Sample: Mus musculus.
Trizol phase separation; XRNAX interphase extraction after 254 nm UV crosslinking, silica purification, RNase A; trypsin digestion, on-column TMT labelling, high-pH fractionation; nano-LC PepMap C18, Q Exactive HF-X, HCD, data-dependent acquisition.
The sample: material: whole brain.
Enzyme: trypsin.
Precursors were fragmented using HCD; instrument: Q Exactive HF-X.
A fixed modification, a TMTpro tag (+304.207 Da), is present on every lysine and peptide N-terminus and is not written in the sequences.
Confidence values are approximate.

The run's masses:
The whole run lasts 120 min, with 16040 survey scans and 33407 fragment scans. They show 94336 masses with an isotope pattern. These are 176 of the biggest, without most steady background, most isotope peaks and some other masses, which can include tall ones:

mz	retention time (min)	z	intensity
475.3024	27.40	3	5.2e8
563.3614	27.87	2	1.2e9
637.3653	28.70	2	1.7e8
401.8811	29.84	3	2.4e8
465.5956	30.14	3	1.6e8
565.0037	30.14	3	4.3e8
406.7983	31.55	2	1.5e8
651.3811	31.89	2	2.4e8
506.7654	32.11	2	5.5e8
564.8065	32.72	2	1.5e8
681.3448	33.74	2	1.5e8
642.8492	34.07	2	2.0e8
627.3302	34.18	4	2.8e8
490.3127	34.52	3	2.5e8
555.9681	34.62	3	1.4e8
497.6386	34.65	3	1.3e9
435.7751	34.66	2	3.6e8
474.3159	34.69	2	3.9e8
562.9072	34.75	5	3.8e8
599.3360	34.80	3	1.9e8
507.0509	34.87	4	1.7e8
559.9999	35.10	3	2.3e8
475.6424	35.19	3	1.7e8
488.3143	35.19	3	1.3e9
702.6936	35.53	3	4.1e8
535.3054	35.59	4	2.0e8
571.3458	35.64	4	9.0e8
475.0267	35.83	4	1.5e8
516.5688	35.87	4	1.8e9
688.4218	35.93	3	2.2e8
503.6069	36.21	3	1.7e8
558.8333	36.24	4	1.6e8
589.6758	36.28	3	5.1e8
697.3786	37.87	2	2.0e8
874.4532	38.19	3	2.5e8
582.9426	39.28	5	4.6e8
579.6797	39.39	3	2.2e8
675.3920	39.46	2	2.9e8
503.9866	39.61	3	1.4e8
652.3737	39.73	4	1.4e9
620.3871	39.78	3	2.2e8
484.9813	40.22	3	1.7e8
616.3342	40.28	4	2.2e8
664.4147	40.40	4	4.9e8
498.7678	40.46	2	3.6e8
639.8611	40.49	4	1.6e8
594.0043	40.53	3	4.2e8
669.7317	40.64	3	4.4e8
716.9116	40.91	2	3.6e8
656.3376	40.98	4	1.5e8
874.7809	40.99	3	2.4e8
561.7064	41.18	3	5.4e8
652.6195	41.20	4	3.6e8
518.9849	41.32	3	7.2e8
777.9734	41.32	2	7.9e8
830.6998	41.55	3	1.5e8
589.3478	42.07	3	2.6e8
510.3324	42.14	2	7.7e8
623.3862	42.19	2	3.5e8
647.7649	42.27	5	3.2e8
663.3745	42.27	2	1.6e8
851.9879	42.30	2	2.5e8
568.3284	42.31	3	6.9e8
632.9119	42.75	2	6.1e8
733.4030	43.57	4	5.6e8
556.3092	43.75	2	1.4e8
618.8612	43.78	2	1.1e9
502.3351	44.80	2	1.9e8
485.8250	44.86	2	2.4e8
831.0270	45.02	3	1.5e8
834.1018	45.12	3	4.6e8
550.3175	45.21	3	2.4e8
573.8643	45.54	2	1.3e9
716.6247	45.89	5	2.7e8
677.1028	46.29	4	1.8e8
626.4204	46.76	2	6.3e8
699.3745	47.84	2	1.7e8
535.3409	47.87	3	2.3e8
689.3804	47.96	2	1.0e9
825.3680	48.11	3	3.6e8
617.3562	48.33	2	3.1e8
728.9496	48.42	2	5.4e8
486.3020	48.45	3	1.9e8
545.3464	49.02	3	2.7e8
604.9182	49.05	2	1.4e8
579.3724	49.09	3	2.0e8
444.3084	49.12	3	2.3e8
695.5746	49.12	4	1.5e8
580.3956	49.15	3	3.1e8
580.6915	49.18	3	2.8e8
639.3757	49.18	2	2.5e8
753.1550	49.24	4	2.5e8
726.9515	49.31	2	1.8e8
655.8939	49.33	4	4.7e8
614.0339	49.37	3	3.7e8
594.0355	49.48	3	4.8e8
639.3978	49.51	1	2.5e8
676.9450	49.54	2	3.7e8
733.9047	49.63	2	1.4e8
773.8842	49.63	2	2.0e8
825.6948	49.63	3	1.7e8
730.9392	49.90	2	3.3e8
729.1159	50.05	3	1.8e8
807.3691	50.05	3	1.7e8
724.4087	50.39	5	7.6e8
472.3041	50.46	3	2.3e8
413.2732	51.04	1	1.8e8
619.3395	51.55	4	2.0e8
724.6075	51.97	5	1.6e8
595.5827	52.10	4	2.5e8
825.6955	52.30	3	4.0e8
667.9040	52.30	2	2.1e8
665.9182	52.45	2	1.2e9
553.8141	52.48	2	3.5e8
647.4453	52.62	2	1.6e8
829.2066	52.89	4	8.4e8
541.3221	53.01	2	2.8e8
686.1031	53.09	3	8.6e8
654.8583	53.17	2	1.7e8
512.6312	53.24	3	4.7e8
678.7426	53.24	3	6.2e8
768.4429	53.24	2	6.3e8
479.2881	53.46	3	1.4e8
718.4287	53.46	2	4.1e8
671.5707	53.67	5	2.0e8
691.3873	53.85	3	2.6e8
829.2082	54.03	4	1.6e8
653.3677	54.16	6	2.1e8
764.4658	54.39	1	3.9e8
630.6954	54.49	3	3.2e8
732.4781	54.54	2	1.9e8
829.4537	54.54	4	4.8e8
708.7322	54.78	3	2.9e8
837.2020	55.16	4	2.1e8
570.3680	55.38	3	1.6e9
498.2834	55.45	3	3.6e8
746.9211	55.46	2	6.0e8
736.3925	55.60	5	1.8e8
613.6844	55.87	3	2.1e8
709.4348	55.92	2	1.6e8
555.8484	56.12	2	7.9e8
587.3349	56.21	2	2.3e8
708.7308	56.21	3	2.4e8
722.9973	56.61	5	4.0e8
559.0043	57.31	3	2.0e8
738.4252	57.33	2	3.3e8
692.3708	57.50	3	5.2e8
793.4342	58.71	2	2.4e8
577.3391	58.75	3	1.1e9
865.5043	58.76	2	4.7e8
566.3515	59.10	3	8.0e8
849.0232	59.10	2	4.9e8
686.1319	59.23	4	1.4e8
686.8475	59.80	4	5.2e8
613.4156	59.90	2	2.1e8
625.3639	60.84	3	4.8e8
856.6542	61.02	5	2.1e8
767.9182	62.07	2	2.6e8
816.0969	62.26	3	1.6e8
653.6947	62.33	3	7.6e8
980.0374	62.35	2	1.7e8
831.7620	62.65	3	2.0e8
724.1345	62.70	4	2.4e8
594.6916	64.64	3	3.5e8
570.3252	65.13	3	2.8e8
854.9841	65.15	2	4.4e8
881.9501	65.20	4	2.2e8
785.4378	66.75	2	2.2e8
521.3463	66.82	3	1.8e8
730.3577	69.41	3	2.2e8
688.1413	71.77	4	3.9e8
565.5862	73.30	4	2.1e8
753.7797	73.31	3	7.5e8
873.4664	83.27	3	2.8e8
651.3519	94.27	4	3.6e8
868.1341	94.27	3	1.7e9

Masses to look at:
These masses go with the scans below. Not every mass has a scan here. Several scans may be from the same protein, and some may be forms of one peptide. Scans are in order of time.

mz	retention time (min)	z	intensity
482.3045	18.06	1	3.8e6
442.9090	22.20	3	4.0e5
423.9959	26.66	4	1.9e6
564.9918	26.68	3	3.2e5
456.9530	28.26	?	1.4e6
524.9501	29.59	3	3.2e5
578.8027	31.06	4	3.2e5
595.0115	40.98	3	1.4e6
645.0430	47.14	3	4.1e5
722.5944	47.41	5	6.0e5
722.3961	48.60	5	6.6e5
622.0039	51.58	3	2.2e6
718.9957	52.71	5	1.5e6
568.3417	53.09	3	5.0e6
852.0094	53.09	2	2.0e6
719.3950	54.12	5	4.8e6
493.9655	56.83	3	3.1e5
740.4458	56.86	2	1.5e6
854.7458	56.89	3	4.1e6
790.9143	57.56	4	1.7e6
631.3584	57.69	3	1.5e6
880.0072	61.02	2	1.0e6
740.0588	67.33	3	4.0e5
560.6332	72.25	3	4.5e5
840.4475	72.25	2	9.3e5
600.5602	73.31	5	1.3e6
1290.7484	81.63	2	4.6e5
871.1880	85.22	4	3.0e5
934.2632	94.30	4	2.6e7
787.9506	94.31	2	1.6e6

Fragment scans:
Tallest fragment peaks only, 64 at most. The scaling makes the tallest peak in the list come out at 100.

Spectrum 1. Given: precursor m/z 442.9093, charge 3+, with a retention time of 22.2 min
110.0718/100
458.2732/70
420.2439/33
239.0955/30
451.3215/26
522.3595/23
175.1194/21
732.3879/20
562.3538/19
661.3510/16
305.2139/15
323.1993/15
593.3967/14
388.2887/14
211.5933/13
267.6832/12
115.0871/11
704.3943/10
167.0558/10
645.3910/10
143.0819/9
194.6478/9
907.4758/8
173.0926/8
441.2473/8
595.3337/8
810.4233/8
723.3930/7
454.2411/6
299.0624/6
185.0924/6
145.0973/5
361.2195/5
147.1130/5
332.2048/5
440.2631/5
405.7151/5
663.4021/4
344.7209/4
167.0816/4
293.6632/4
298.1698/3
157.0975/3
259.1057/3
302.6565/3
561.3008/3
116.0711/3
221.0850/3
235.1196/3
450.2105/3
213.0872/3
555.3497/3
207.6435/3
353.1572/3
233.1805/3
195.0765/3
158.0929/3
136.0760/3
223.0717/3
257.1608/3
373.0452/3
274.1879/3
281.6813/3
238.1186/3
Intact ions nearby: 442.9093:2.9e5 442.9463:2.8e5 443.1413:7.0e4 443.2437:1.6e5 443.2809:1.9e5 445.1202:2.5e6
Assignment: DPSGAHPSVR
Posterior probability: 99%
Runners-up: none
From: KH domain-containing, RNA-binding, signal transduction-associated protein 1 (Khdrbs1, Q60749)
Peak annotations: H immonium (110.0718), internal PS-CO (157.0975), y1-NH3 (158.0929), internal PS-H2O (167.0816), y1 (175.1194), internal PS (185.0924), internal HP (235.1196), y2-NH3 (257.1608), y2 (274.1879), y5 2+ (298.1698), tag ion (305.2139), internal SGAH (353.1572), y3 (361.2195), y8 2+ (405.7151), b1 (420.2439), y4-H2O (440.2631), y4-NH3 (441.2473), internal PSGAH (450.2105), y9 2+ (454.2411), y4 (458.2732), y5 (595.3337), b4 (661.3510), a5 (704.3943), y7 (723.3930), b5 (732.3879), y8 (810.4233), y9 (907.4758)

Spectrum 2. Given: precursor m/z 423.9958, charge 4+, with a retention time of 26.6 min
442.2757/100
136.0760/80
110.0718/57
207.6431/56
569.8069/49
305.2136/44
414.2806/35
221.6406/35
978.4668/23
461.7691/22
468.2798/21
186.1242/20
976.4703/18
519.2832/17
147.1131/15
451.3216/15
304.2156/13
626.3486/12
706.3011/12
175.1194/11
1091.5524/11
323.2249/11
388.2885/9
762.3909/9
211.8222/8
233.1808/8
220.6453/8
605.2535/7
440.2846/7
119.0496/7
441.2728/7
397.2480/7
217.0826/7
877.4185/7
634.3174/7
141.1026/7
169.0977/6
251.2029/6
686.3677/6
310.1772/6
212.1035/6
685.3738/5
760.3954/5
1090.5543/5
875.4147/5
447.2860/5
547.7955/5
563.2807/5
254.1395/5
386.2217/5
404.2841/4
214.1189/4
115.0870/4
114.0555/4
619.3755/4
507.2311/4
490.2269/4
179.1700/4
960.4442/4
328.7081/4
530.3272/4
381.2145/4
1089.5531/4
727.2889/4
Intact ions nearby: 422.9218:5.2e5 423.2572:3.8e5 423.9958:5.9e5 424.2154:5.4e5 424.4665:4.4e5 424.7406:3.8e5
Assignment: HITDEADRK
Posterior probability: 99%
Runners-up: none
From: Tropomyosin alpha-4 chain (Tpm4, Q6IRU2)
Peak annotations: H immonium (110.0718), internal TD (217.0826), b1 2+ (221.6406), y2 2+ (304.2156), tag ion (305.2136), b3 2+ (328.7081), b4 2+ (386.2217), y4 2+ (397.2480), a1 (414.2806), b1 (442.2757), y1 (451.3216), y5 2+ (461.7691), y6 2+ (519.2832), y7 2+ (569.8069), y8 2+ (626.3486)

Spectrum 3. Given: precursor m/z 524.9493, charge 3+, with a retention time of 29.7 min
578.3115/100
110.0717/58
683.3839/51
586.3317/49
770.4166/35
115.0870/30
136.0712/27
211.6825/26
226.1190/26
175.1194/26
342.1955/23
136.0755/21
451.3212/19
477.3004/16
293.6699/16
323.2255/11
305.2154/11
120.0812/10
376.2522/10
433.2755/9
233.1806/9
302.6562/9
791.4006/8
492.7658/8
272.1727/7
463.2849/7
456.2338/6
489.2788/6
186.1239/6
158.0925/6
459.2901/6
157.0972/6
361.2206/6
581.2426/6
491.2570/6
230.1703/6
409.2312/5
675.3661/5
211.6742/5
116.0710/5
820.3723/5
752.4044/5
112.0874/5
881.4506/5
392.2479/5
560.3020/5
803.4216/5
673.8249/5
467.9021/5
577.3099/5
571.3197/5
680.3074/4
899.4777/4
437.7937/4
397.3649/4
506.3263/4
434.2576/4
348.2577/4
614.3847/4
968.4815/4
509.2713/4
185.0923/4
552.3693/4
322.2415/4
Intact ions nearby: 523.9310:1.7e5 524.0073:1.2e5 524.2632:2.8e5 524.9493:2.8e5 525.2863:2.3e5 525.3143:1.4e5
Assignment: ASDPQSPPQVSR
Posterior probability: 99%
Runners-up: none
From: Serine/threonine-protein kinase TAO1 (Taok1, Q5F2E8)
Peak annotations: R-NH3 immonium (112.0874), internal SP-CO (157.0972), y1-NH3 (158.0925), y1 (175.1194), internal SP (185.0923), internal PQ (226.1190), y5 2+ (293.6699), tag ion (305.2154), y6 2+ (342.1955), a1 (348.2577), y3 (361.2206), b1 (376.2522), b2 (463.2849), y4 (489.2788), internal PPQVS (509.2713), b3-H2O (560.3020), b3 (578.3115), y5 (586.3317), b4 (675.3661), y6 (683.3839), y7-H2O (752.4044), y7 (770.4166), b5 (803.4216), y8-NH3 (881.4506)

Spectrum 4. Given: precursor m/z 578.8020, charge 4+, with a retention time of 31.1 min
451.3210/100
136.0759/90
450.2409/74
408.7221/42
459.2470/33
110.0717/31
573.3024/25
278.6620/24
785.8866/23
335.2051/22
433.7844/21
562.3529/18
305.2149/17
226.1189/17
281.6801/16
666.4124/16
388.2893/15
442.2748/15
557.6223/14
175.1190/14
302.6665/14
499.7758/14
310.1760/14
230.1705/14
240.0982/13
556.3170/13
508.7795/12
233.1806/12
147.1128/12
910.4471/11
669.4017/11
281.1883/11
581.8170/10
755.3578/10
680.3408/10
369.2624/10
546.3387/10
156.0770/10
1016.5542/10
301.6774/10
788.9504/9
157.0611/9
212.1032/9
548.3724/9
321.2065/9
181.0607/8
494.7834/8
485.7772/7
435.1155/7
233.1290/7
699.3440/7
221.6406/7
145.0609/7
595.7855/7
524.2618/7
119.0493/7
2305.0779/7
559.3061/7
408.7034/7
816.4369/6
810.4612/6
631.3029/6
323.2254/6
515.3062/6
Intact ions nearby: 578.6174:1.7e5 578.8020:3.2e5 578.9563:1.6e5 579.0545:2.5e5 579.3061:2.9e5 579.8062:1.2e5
Assignment: HNLM(ox)TVEQNN(deam)GSSQK
Posterior probability: 75%
Runners-up: HNLM(ox)TVEQN(deam)NGSSQK (prob. 10%); anything else (prob. 15%)
From: Serine/threonine-protein kinase PRP4 homolog (Prp4k, Q61136)
Peak annotations, taking the likeliest candidate: H immonium (110.0717), internal GS (145.0609), b1 2+ (221.6406), b2 2+ (278.6620), y2-NH3 2+ (281.6801), tag ion (305.2149), b3 2+ (335.2051), b4 2+ (408.7221), b1 (442.2748), b5-H2O 2+ (450.2409), y1 (451.3210), b5 2+ (459.2470), b6-H2O 2+ (499.7758), b6 2+ (508.7795), b2 (556.3170), y2-NH3 (562.3529), b7 2+ (573.3024), y3 (666.4124), b3 (669.4017), y5 (810.4612), b4 (816.4369), b6 (1016.5542)

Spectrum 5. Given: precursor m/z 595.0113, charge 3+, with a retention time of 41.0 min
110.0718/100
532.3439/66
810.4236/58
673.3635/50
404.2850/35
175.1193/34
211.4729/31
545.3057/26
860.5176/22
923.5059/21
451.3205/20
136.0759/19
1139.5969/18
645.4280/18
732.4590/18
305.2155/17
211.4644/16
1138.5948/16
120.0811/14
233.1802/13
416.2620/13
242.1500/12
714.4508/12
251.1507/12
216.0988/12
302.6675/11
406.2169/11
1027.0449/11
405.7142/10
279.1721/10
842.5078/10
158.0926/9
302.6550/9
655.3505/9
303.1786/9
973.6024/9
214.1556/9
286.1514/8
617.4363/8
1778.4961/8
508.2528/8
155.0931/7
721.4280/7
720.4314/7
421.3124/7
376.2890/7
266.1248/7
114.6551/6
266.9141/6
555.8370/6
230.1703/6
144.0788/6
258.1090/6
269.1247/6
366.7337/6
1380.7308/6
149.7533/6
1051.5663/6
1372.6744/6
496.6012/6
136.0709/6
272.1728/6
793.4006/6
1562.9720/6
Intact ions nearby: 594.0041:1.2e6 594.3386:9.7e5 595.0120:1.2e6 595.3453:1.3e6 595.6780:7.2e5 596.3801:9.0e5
Assignment: VQISQLHQEIQR
Posterior probability: 99%
Runners-up: none
Peak annotations: H immonium (110.0718), y1-NH3 (158.0926), y1 (175.1193), internal QI-CO (214.1556), internal SQ (216.0988), internal QI (242.1500), internal LH (251.1507), internal QE (258.1090), internal HQ (266.1248), y2-NH3 (286.1514), y2 (303.1786), tag ion (305.2155), a1 (376.2890), b1 (404.2850), y6 2+ (405.7142), y3 (416.2620), internal LHQE (508.2528), b2 (532.3439), y4 (545.3057), b7 2+ (555.8370), a3 (617.4363), b3 (645.4280), y5-H2O (655.3505), y5 (673.3635), b4-H2O (714.4508), b4 (732.4590), y6-NH3 (793.4006), y6 (810.4236), b5-H2O (842.5078), b5 (860.5176), y7 (923.5059), b6 (973.6024), y8 (1051.5663), y9 (1138.5948), y9 isotope (1139.5969)

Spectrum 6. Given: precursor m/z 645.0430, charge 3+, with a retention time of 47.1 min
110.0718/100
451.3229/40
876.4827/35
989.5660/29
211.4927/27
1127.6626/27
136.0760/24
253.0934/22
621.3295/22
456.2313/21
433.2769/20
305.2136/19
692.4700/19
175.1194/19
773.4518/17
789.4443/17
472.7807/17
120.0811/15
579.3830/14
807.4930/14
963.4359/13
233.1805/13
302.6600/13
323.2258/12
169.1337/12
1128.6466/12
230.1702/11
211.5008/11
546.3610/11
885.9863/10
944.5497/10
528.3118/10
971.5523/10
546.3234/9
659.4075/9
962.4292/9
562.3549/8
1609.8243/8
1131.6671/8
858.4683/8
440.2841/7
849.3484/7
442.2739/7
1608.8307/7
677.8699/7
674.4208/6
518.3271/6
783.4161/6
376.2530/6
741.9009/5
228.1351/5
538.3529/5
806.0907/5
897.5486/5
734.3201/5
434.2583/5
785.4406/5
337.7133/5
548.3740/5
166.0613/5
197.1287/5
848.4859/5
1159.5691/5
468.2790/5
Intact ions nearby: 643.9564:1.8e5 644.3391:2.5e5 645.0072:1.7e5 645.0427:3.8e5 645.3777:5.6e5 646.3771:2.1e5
Assignment: QLQDSLHDLQK
Posterior probability: 99%
Runners-up: none
From: Ankycorbin (Rai14, Q9EP71)
Peak annotations: H immonium (110.0718), internal HD (253.0934), b1 (433.2769), y1 (451.3229), y5 2+ (472.7807), b2 (546.3610), y2-NH3 (562.3549), y2 (579.3830), b8 2+ (621.3295), b3 (674.4208), b9 2+ (677.8699), y3 (692.4700), b10 2+ (741.9009), b4 (789.4443), y4 (807.4930), a5 (848.4859), b5-H2O (858.4683), b5 (876.4827), y5 (944.5497), b6-H2O (971.5523), b6 (989.5660)

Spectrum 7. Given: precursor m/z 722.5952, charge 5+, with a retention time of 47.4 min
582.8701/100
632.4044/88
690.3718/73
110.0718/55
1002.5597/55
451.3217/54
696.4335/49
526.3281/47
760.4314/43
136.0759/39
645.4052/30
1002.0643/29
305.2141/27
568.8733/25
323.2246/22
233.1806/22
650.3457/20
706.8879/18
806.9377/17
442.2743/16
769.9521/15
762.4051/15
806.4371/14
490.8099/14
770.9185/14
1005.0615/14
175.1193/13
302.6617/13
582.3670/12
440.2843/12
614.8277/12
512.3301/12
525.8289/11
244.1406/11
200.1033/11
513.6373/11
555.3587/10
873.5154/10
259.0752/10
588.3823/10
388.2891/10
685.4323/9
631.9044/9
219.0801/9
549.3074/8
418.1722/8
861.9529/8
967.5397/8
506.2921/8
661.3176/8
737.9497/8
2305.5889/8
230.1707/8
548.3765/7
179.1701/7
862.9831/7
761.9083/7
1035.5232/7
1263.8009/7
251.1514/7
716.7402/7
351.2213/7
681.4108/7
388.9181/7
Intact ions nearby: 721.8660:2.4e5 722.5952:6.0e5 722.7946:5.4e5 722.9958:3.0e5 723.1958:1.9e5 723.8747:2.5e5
Assignment: KENALVQM(ox)ADGSQAQLAMSHLN(deam)GHK selected as M+1
Posterior probability: 90%
Runners-up: none
From: Polypyrimidine tract-binding protein 1 (Ptbp1, P17225)
Peak annotations: H immonium (110.0718), internal QA (200.1033), internal M(ox)A (219.0801), internal HL (251.1514), tag ion (305.2141), y1 (451.3217), b3 2+ (490.8099), b4 2+ (526.3281), y7 2+ (549.3074), b5 2+ (582.8701), y2 (588.3823), y8 2+ (614.8277), b6 2+ (632.4044), y3 (645.4052), y9 2+ (650.3457), b7 2+ (696.4335), y10 2+ (706.8879), y4 (760.4314), y11-H2O 2+ (761.9083), y11-NH3 2+ (762.4051), b8 2+ (769.9521), y11 2+ (770.9185), y12 2+ (806.4371), y12 2+ isotope (806.9377), y13-NH3 2+ (861.9529), b10 2+ (862.9831), y5 (873.5154), y17 2+ (1035.5232), b6 (1263.8009)

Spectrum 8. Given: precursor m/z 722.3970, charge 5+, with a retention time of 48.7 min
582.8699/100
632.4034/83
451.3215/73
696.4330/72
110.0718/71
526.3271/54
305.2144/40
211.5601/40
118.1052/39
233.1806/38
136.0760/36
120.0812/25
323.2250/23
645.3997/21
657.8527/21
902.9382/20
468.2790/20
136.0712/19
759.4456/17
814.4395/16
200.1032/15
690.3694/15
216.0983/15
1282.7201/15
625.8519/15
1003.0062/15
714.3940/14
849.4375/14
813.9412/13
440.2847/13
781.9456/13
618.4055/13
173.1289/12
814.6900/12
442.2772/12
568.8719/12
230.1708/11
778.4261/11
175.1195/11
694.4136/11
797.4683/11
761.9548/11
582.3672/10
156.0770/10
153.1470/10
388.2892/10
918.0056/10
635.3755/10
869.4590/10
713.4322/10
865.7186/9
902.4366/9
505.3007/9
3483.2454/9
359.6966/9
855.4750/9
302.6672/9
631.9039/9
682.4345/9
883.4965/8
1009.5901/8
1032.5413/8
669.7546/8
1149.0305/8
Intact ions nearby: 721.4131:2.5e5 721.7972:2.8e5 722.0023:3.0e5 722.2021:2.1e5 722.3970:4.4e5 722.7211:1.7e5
Assignment: KENALVQMADGSQAQLAM(ox)SHLNGHK selected as M+1
Posterior probability: 98%
Runners-up: none
From: Polypyrimidine tract-binding protein 1 (Ptbp1, P17225)
Peak annotations: H immonium (110.0718), internal QA (200.1032), internal SQ (216.0983), tag ion (305.2144), y1 (451.3215), y6 2+ (505.3007), b4 2+ (526.3271), b5 2+ (582.8699), y9-CH4SO 2+ (625.8519), b6 2+ (632.4034), y3 (645.3997), y9 2+ (657.8527), b7 2+ (696.4330), y10 2+ (714.3940), y4 (759.4456), b8 2+ (761.9548), y11 2+ (778.4261), y12-CH4SO 2+ (781.9456), b9 2+ (797.4683), y12 2+ (813.9412), y12 2+ isotope (814.4395), y13-NH3 2+ (869.4590), b11 2+ (883.4965), b12-H2O 2+ (918.0056), y6 (1009.5901)

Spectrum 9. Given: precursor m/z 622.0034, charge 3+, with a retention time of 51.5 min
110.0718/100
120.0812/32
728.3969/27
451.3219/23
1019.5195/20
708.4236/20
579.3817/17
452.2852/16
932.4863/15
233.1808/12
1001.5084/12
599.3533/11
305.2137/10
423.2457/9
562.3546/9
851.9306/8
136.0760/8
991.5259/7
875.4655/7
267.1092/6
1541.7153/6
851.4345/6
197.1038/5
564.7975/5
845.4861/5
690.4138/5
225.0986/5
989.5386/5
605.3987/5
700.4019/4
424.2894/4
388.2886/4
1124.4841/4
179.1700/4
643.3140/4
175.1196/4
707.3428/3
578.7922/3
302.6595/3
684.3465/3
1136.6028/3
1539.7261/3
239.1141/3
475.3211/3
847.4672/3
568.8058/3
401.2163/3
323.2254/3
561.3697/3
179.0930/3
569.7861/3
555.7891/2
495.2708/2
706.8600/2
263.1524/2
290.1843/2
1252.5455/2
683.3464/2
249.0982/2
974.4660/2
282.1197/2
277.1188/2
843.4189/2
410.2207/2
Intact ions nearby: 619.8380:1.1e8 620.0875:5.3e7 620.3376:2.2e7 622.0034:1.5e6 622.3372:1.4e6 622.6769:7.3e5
Assignment: FFEFGSHEQK
Posterior probability: 99%
Runners-up: none
From: Pumilio homolog 1 (Pum1, Q80U78)
Peak annotations: H immonium (110.0718), F immonium (120.0812), internal SH-CO (197.1038), internal SH (225.0986), internal HE-CO (239.1141), internal HE-H2O (249.0982), internal HE (267.1092), internal FE (277.1188), internal GSH (282.1197), tag ion (305.2137), y4 2+ (423.2457), a1 (424.2894), y1 (451.3219), b1 (452.2852), y6 2+ (495.2708), y2-H2O (561.3697), y2-NH3 (562.3546), y7 2+ (568.8058), b7-H2O 2+ (569.7861), b7 2+ (578.7922), y2 (579.3817), b2 (599.3533), b8 2+ (643.3140), y3-H2O (690.4138), a3 (700.4019), y9 2+ (706.8600), b9 2+ (707.3428), y3 (708.4236), b3 (728.3969), y4 (845.4861), a4 (847.4672), b4 (875.4655), b5 (932.4863), y6 (989.5386), a6 (991.5259), b6-H2O (1001.5084), b6 (1019.5195), y7 (1136.6028)

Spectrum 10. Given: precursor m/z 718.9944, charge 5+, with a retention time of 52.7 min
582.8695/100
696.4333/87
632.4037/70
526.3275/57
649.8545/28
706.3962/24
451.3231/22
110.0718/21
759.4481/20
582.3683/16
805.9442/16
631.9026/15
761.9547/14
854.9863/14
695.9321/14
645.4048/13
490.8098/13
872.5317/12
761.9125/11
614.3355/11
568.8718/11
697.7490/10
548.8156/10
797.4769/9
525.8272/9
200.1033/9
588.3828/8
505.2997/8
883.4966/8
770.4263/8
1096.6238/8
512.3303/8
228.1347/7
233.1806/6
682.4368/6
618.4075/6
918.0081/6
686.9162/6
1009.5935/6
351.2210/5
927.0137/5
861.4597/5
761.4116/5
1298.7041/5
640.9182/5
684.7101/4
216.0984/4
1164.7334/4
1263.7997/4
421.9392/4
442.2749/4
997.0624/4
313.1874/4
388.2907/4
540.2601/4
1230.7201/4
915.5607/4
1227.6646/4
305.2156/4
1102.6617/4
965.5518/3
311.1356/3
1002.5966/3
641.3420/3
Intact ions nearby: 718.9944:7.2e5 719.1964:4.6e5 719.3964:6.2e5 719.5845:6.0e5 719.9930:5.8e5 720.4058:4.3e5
Assignment: KENALVQMADGSQAQLAMSHLNGHK
Posterior probability: 99%
Runners-up: none
From: Polypyrimidine tract-binding protein 1 (Ptbp1, P17225)
Peak annotations: H immonium (110.0718), internal QA (200.1033), internal SQ (216.0984), internal VQ (228.1347), tag ion (305.2156), internal AQL (313.1874), y1 (451.3231), b3 2+ (490.8098), y6 2+ (505.2997), b4 2+ (526.3275), y7 2+ (548.8156), b5 2+ (582.8695), y2 (588.3828), y8 2+ (614.3355), b6 2+ (632.4037), y9-NH3 2+ (641.3420), y3 (645.4048), y9 2+ (649.8545), b7 2+ (696.4333), y10 2+ (706.3962), y4 (759.4481), y11-NH3 2+ (761.9125), b8 2+ (761.9547), y11 2+ (770.4263), b9 2+ (797.4769), y12 2+ (805.9442), b10 2+ (854.9863), y13-NH3 2+ (861.4597), y5 (872.5317), b11 2+ (883.4966), b12-H2O 2+ (918.0081), b12 2+ (927.0137), y6 (1009.5935), y7 (1096.6238), b5 (1164.7334), y8 (1227.6646), b6 (1263.7997), y9 (1298.7041)

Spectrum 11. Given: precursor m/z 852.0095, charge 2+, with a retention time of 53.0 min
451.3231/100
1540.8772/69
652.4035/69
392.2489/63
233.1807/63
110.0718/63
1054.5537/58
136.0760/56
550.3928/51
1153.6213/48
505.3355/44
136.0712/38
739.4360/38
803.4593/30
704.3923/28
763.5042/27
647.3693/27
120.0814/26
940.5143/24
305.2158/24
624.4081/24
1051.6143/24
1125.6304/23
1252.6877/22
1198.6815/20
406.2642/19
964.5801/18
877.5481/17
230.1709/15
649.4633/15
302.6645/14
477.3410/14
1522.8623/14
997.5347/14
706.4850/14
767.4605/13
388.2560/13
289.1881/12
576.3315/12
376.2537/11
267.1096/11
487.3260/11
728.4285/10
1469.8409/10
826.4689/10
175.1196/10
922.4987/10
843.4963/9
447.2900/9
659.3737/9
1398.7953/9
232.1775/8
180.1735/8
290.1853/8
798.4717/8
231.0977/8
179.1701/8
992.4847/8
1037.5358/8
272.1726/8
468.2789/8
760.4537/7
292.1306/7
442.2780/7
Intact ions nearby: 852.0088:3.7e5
Assignment: SLFSSNGGVVK
Posterior probability: 99%
Runners-up: none
From: Polypyrimidine tract-binding protein 1 (Ptbp1, P17225)
Peak annotations: F immonium (120.0814), tag ion (305.2158), b1 (392.2489), y1 (451.3231), a2 (477.3410), b2-H2O (487.3260), b2 (505.3355), y2 (550.3928), a3 (624.4081), y3 (649.4633), b3 (652.4035), y4 (706.4850), b4 (739.4360), y5 (763.5042), a5 (798.4717), b5 (826.4689), precursor-NH3 2+ (843.4963), y6 (877.5481), b6-H2O (922.4987), b6 (940.5143), y7 (964.5801), b7 (997.5347), b8-NH3 (1037.5358), y8 (1051.6143), b8 (1054.5537), a9 (1125.6304), b9 (1153.6213), y9 (1198.6815), b10 (1252.6877)

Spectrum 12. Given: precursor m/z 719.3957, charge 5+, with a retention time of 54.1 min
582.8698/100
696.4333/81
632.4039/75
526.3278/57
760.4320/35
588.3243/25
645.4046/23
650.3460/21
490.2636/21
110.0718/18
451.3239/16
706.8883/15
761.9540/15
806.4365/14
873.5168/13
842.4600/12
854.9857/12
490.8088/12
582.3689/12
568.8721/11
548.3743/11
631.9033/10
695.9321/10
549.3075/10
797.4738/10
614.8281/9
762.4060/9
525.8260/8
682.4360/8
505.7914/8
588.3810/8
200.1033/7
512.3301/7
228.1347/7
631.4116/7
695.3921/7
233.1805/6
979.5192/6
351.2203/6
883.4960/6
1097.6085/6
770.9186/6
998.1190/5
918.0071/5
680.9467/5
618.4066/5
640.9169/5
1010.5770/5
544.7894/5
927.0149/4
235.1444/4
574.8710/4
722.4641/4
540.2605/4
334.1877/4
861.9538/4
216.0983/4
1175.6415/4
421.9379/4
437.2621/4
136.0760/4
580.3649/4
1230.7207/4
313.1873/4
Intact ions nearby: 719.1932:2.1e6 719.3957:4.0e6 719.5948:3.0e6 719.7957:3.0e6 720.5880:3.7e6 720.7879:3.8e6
Assignment: KENALVQMADGSQAQLAMSHLN(deam)GHK selected as M+1
Posterior probability: 90%
Runners-up: none
From: Polypyrimidine tract-binding protein 1 (Ptbp1, P17225)
Peak annotations: H immonium (110.0718), internal QA (200.1033), internal SQ (216.0983), internal VQ (228.1347), internal AQL (313.1873), y5 2+ (437.2621), y1 (451.3239), b3 2+ (490.8088), y6 2+ (505.7914), b4 2+ (526.3278), y7 2+ (549.3075), b5 2+ (582.8698), y2 (588.3810), y8 2+ (614.8281), b6 2+ (632.4039), y3 (645.4046), y9 2+ (650.3460), b7 2+ (696.4333), y10 2+ (706.8883), y4 (760.4320), b8 2+ (761.9540), y11-NH3 2+ (762.4060), y11 2+ (770.9186), b9 2+ (797.4738), y12 2+ (806.4365), b10 2+ (854.9857), y13-NH3 2+ (861.9538), y5 (873.5168), b11 2+ (883.4960), b12-H2O 2+ (918.0071), b12 2+ (927.0149), y6 (1010.5770), y7 (1097.6085)

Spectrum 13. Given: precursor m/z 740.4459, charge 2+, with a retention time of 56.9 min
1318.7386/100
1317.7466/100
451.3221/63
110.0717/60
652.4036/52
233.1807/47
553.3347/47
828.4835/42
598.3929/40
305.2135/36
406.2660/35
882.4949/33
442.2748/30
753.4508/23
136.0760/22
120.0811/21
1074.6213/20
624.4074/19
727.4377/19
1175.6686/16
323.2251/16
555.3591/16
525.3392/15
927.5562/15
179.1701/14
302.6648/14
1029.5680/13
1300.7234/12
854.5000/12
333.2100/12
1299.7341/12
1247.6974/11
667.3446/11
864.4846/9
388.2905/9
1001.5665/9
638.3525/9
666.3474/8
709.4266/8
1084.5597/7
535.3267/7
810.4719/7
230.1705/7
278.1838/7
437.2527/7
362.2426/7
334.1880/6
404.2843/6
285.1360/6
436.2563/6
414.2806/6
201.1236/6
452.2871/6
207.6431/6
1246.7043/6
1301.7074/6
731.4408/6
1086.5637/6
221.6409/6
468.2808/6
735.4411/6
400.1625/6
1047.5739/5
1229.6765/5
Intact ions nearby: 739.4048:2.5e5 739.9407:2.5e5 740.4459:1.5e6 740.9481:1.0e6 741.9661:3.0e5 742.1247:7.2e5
Assignment: TFVTEFK
Posterior probability: 99%
Runners-up: none
From: Protein HEG homolog 1 (Heg1, E9Q7X6)
Peak annotations: F immonium (120.0811), internal VT (201.1236), b1 (406.2660), y1 (451.3221), a2 (525.3392), b2-H2O (535.3267), b2 (553.3347), y2 (598.3929), a3 (624.4074), b3 (652.4036), y3-H2O (709.4266), y3 (727.4377), precursor-H2O 2+ (731.4408), b4-H2O (735.4411), b4 (753.4508), y4-H2O (810.4719), y4 (828.4835), a5 (854.5000), b5-H2O (864.4846), b5 (882.4949), y5 (927.5562), a6 (1001.5665), b6 (1029.5680), y6 (1074.6213)

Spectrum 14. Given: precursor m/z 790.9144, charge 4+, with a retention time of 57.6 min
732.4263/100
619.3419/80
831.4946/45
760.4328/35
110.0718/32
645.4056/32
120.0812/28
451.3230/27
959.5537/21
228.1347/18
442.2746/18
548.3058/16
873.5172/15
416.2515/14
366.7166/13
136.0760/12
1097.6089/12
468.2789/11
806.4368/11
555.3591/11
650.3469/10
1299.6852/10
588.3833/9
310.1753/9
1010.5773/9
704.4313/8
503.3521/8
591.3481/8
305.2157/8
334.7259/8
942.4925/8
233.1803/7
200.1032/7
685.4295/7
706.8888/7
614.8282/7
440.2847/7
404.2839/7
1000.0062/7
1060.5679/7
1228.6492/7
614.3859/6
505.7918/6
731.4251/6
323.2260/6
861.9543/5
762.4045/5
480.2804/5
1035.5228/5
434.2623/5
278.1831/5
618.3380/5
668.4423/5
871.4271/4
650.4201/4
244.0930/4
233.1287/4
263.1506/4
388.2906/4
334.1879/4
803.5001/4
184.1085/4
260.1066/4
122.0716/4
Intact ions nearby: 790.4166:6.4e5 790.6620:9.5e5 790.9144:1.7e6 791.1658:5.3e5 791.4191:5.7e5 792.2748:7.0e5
Assignment: ENALVQMADGSQAQLAMSHLN(deam)GHK selected as M+1
Posterior probability: 90%
Runners-up: none
From: Polypyrimidine tract-binding protein 1 (Ptbp1, P17225)
Peak annotations: H immonium (110.0718), internal QA (200.1032), internal VQ (228.1347), internal ADG (244.0930), internal QM (260.1066), tag ion (305.2157), b1 (434.2623), y1 (451.3230), y6 2+ (505.7918), b2 (548.3058), y2 (588.3833), a3 (591.3481), y8 2+ (614.8282), b3 (619.3419), y3 (645.4056), y9 2+ (650.3469), a4 (704.4313), y10 2+ (706.8888), b4 (732.4263), y4 (760.4328), y11-NH3 2+ (762.4045), a5 (803.5001), y12 2+ (806.4368), b5 (831.4946), y13-NH3 2+ (861.9543), y5 (873.5172), y15 2+ (942.4925), b6 (959.5537), y16 2+ (1000.0062), y6 (1010.5773), y17 2+ (1035.5228), y7 (1097.6089), y8 (1228.6492), y9 (1299.6852)

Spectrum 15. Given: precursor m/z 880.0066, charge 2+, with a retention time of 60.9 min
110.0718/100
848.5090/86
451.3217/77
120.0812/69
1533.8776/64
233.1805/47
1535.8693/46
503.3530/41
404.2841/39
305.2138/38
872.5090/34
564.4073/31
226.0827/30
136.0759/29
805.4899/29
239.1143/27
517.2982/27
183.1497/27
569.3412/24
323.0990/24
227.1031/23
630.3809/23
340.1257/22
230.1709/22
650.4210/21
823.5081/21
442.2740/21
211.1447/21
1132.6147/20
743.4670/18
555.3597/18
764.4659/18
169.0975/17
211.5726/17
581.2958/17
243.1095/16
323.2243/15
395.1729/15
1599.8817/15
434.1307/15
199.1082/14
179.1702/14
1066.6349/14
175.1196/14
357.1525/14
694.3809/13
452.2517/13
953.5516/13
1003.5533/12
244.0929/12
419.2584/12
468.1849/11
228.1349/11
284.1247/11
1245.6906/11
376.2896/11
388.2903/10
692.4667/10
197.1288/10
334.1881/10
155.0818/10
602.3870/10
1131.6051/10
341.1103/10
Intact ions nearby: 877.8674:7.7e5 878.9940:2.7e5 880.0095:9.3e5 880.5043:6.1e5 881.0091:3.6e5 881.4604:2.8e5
Assignment: M(ox)EILEMQLK
Posterior probability: 90%
Runners-up: none
From: Tropomyosin alpha-4 chain (Tpm4, Q6IRU2)
Peak annotations: tag ion (305.2138), y1 (451.3217), b1 (452.2517), b2-CH4SO (517.2982), y2 (564.4073), b2 (581.2958), b3-CH4SO (630.3809), y3 (692.4667), b3 (694.3809), b4-CH4SO (743.4670), y4 (823.5081), b5-CH4SO (872.5090), b6-CH4SO (1003.5533), b7-CH4SO (1131.6051)

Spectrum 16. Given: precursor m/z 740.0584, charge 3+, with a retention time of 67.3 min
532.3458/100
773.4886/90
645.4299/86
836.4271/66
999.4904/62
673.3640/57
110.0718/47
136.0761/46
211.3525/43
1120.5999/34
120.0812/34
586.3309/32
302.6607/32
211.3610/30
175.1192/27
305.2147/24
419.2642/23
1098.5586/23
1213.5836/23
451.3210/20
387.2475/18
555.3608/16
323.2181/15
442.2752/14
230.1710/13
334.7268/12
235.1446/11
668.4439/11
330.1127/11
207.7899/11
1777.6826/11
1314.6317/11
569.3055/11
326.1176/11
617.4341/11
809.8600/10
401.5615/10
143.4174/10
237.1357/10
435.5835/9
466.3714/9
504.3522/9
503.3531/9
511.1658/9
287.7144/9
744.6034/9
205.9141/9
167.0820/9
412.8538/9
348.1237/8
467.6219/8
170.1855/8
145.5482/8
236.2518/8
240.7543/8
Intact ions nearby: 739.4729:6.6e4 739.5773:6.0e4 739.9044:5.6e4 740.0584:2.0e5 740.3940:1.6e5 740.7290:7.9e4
Assignment: NLLQMTDVYYSPTNVR
Posterior probability: 99%
Runners-up: none
From: Protein HEG homolog 1 (Heg1, E9Q7X6)
Peak annotations: Y immonium (136.0761), y1 (175.1192), tag ion (305.2147), internal MTD-H2O (330.1127), internal MTD (348.1237), a2 (504.3522), b2 (532.3458), y5-NH3 (569.3055), y5 (586.3309), a3 (617.4341), b3 (645.4299), y6 (673.3640), b4 (773.4886), y7 (836.4271), y8 (999.4904), y9 (1098.5586), b7 (1120.5999), y10 (1213.5836), y11 (1314.6317)

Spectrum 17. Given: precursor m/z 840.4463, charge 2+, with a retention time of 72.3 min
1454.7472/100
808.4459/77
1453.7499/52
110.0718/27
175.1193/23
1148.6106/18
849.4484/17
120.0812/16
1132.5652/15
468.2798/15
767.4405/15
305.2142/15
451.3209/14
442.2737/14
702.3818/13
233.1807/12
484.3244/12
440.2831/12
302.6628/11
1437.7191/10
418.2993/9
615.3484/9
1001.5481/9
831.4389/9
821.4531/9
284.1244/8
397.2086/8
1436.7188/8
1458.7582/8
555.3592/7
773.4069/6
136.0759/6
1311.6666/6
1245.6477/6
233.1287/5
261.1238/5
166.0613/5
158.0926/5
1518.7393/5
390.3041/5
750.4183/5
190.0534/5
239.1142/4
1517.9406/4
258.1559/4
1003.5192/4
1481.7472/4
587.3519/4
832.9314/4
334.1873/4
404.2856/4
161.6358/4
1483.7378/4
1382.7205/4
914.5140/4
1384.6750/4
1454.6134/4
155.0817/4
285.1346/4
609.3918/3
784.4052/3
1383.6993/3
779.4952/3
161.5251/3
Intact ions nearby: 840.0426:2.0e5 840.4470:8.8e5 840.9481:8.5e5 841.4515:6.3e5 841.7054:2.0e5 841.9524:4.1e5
Assignment: YFSFPGELLM(ox)R
Posterior probability: 99%
Runners-up: none
From: Excitatory amino acid transporter 1 (Slc1a3, P56564) (or a close relative)
Peak annotations: F immonium (120.0812), Y immonium (136.0759), y1-NH3 (158.0926), y1 (175.1193), y2-CH4SO (258.1559), internal PGE (284.1244), tag ion (305.2142), internal PGEL (397.2086), a1 (440.2831), b1 (468.2798), y4-CH4SO (484.3244), a2 (587.3519), b2 (615.3484), b3 (702.3818), y7-CH4SO (767.4405), precursor-CH4SO 2+ (808.4459), a4 (821.4531), y7 (831.4389), b4 (849.4484), y8-CH4SO (914.5140), y9-CH4SO (1001.5481), b6 (1003.5192), b7 (1132.5652), y10-CH4SO (1148.6106), b8 (1245.6477)

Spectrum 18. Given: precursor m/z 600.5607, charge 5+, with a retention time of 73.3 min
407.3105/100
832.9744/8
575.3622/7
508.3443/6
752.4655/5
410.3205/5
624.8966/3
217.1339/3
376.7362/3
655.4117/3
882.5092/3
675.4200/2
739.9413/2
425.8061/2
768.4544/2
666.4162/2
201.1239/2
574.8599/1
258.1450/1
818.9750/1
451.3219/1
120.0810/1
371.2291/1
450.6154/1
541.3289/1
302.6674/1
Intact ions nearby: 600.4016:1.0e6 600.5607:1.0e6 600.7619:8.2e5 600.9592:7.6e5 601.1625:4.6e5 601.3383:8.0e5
Assignment: KLPSDVTEGEVISLGLPFGK
Posterior probability: 99%
Runners-up: none
From: Polypyrimidine tract-binding protein 1 (Ptbp1, P17225)
Peak annotations: F immonium (120.0810), internal SLG (258.1450), internal ISLG (371.2291), y4 2+ (376.7362), b2 2+ (425.8061), y1 (451.3219), y2 (508.3443), b5 2+ (575.3622), b6 2+ (624.8966), y3 (655.4117), b7-H2O 2+ (666.4162), b7 2+ (675.4200), b8 2+ (739.9413), y4 (752.4655), b9 2+ (768.4544), b10 2+ (832.9744), b11 2+ (882.5092)

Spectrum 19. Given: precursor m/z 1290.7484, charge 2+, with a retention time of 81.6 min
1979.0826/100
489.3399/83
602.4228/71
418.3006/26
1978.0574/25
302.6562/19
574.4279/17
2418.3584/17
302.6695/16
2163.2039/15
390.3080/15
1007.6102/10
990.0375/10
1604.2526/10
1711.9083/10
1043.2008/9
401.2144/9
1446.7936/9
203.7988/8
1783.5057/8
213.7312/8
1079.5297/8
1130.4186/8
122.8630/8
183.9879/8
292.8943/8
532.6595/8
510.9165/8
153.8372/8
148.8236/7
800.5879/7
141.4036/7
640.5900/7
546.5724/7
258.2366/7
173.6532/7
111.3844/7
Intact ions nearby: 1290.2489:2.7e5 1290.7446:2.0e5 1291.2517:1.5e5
Assignment: IAIPGLAGAGNSVLLVSN(deam)LNPER
Posterior probability: 20%
Runners-up: IAIPGLAGAGN(deam)SVLLVSNLNPER (prob. 20%); IAIPGLAGAGNSVLLVSNLN(deam)PER (prob. 5%); anything else (prob. 55%)
From: Polypyrimidine tract-binding protein 1 (Ptbp1, P17225), if the peptide is right
Peak annotations, taking the likeliest candidate: a1 (390.3080), y3 (401.2144), b1 (418.3006), b2 (489.3399), a3 (574.4279), b3 (602.4228), y20 2+ (990.0375), y17 (1711.9083), y20 (1979.0826), y22 (2163.2039)

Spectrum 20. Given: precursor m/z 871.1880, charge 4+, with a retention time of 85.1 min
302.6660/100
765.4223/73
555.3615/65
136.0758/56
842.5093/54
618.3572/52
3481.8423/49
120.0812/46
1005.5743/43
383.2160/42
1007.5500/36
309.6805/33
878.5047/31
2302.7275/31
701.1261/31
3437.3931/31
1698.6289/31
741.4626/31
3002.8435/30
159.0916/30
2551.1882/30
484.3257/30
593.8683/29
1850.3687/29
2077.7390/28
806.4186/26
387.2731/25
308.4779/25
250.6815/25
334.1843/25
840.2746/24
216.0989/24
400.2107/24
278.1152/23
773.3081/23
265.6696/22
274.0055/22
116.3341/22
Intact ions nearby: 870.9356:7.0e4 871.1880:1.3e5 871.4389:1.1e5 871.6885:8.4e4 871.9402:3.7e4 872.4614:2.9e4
Assignment: NQAFIEMNTEEAANTMVNYYTSVAPVLR selected as M+1
Posterior probability: 85%
Runners-up: anything else (prob. 15%)
From: Polypyrimidine tract-binding protein 1 (Ptbp1, P17225)
Peak annotations: F immonium (120.0812), Y immonium (136.0758), internal NT (216.0989), internal NY (278.1152), y3 (387.2731), y4 (484.3257), y5 (555.3615), b3 (618.3572), y7 (741.4626), b4 (765.4223), y8 (842.5093), b5 (878.5047), y9 (1005.5743), b6 (1007.5500)

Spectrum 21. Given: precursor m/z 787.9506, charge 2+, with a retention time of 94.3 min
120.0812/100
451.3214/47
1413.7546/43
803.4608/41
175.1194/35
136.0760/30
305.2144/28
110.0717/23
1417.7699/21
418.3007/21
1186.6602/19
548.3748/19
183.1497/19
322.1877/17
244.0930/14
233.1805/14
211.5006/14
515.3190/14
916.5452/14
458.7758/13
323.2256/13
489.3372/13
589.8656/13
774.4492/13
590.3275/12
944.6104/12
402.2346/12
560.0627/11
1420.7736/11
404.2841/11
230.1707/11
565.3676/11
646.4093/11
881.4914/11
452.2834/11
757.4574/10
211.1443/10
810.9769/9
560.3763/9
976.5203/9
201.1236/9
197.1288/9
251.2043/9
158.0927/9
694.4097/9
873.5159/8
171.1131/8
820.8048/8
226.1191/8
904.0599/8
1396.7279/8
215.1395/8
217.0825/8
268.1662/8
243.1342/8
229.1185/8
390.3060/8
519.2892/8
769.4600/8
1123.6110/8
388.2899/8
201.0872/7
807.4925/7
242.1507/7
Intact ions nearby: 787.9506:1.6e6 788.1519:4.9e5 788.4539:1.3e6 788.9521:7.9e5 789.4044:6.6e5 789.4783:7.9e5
Assignment: FLELFLGEFR
Posterior probability: 99%
Runners-up: none
From: Protein phosphatase 1E (Ppm1e, Q80TL0)
Peak annotations: F immonium (120.0812), y1-NH3 (158.0927), y1 (175.1194), tag ion (305.2144), y2 (322.1877), b1 (452.2834), b2 (565.3676), b3 (694.4097), b4 (807.4925), y7 (881.4914), y9 (1123.6110)

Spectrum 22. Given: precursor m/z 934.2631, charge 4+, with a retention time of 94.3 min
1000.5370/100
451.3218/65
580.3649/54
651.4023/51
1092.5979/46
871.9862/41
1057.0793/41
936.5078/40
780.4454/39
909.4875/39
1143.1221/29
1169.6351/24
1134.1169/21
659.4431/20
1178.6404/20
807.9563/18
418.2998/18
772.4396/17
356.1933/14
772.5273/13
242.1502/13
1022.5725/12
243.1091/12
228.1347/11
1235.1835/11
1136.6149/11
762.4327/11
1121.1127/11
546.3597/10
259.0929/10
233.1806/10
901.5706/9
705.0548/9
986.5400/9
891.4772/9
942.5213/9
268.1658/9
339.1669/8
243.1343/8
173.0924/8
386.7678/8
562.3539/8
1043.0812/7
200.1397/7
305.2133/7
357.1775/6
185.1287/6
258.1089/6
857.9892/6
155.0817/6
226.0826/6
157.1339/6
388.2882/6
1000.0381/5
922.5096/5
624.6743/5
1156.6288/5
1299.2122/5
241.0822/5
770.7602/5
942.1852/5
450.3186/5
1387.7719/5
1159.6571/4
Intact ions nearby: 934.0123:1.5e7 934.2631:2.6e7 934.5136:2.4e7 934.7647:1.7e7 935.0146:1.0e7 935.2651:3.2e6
Assignment: IQLLEEELDRAQEQLATALQNLEEAEK selected as M+1
Posterior probability: 98%
Runners-up: none
From: Tropomyosin alpha-4 chain (Tpm4, Q6IRU2)
Peak annotations: internal AT-H2O (155.0817), internal LA-CO (157.1339), internal AT (173.0924), internal LA (185.1287), internal NL-CO (200.1397), internal NL (228.1347), internal EE-H2O (241.0822), internal QL (242.1502), internal QN (243.1091), internal LE (243.1343), internal QE (258.1089), internal EE (259.0929), tag ion (305.2133), internal NLE-H2O (339.1669), internal LQN (356.1933), internal NLE (357.1775), b1 (418.2998), y1 (451.3218), b2 (546.3597), y2-H2O (562.3539), y2 (580.3649), y3 (651.4023), b3 (659.4431), y4-H2O (762.4327), b10 2+ (772.4396), b4 (772.5273), y4 (780.4454), b11 2+ (807.9563), b12 2+ (871.9862), y5-H2O (891.4772), b5 (901.5706), y5 (909.4875), y14-H2O 2+ (922.5096), b13 2+ (936.5078), b14 2+ (1000.5370), y6 (1022.5725), b15 2+ (1057.0793), b16 2+ (1092.5979), b17-H2O 2+ (1134.1169), y7 (1136.6149), b17 2+ (1143.1221), b7 (1159.6571), b18-H2O 2+ (1169.6351), b18 2+ (1178.6404), b19 2+ (1235.1835), b20 2+ (1299.2122), b9 (1387.7719)

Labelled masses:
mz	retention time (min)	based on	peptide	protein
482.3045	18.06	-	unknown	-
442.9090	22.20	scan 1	DPSGAHPSVR	Khdrbs1
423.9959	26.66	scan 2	HITDEADRK	Tpm4
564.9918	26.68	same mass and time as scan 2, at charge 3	HITDEADRK	Tpm4
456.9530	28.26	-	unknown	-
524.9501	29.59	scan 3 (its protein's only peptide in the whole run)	ASDPQSPPQVSR	Taok1 (rests on one peptide)
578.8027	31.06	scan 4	HNLM(ox)TVEQNN(deam)GSSQK (uncertain)	Prp4k
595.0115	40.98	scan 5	VQISQLHQEIQR	-
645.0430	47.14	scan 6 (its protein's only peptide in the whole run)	QLQDSLHDLQK	Rai14 (rests on one peptide)
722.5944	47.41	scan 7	KENALVQM(ox)ADGSQAQLAMSHLN(deam)GHK selected as M+1	Ptbp1
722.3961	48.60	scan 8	KENALVQMADGSQAQLAM(ox)SHLNGHK selected as M+1	Ptbp1
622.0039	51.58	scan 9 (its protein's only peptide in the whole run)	FFEFGSHEQK	Pum1 (rests on one peptide)
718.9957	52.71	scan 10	KENALVQMADGSQAQLAMSHLNGHK	Ptbp1
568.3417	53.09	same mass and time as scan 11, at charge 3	SLFSSNGGVVK	Ptbp1
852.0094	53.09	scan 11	SLFSSNGGVVK	Ptbp1
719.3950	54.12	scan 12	KENALVQMADGSQAQLAMSHLN(deam)GHK selected as M+1	Ptbp1
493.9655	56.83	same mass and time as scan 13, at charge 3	TFVTEFK	Heg1
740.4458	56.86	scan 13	TFVTEFK	Heg1
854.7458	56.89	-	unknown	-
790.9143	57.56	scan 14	ENALVQMADGSQAQLAMSHLN(deam)GHK selected as M+1	Ptbp1
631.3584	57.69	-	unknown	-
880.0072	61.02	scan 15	M(ox)EILEMQLK	Tpm4
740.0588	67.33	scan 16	NLLQMTDVYYSPTNVR	Heg1
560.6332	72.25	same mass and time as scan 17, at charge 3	YFSFPGELLM(ox)R	Slc1a3 (or a close relative)
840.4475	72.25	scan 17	YFSFPGELLM(ox)R	Slc1a3 (or a close relative)
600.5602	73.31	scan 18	KLPSDVTEGEVISLGLPFGK	Ptbp1
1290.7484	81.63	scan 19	IAIPGLAGAGNSVLLVSN(deam)LNPER (only a guess)	Ptbp1, if the peptide is right
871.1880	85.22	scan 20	NQAFIEMNTEEAANTMVNYYTSVAPVLR selected as M+1	Ptbp1
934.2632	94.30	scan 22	IQLLEEELDRAQEQLATALQNLEEAEK selected as M+1	Tpm4
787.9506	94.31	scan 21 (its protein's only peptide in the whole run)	FLELFLGEFR	Ppm1e (rests on one peptide)

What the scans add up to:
- Scans 2, 15 and 22: 3 peptides of Tropomyosin alpha-4 chain (Tpm4, Q6IRU2). These scans cover residues 56-82, 105-113 and 117-125 of its 248 residues.
- Scans 7, 8, 10, 11, 12, 14, 18 and 20: 5 peptides of Polypyrimidine tract-binding protein 1 (Ptbp1, P17225). These scans cover residues 64-83, 94-121, 398-422 and 496-506 of its 555 residues. Scan 19 may belong here too.
- Scans 13 and 16: 2 peptides of Protein HEG homolog 1 (Heg1, E9Q7X6). These scans cover residues 1023-1029 and 1278-1293 of its 1337 residues.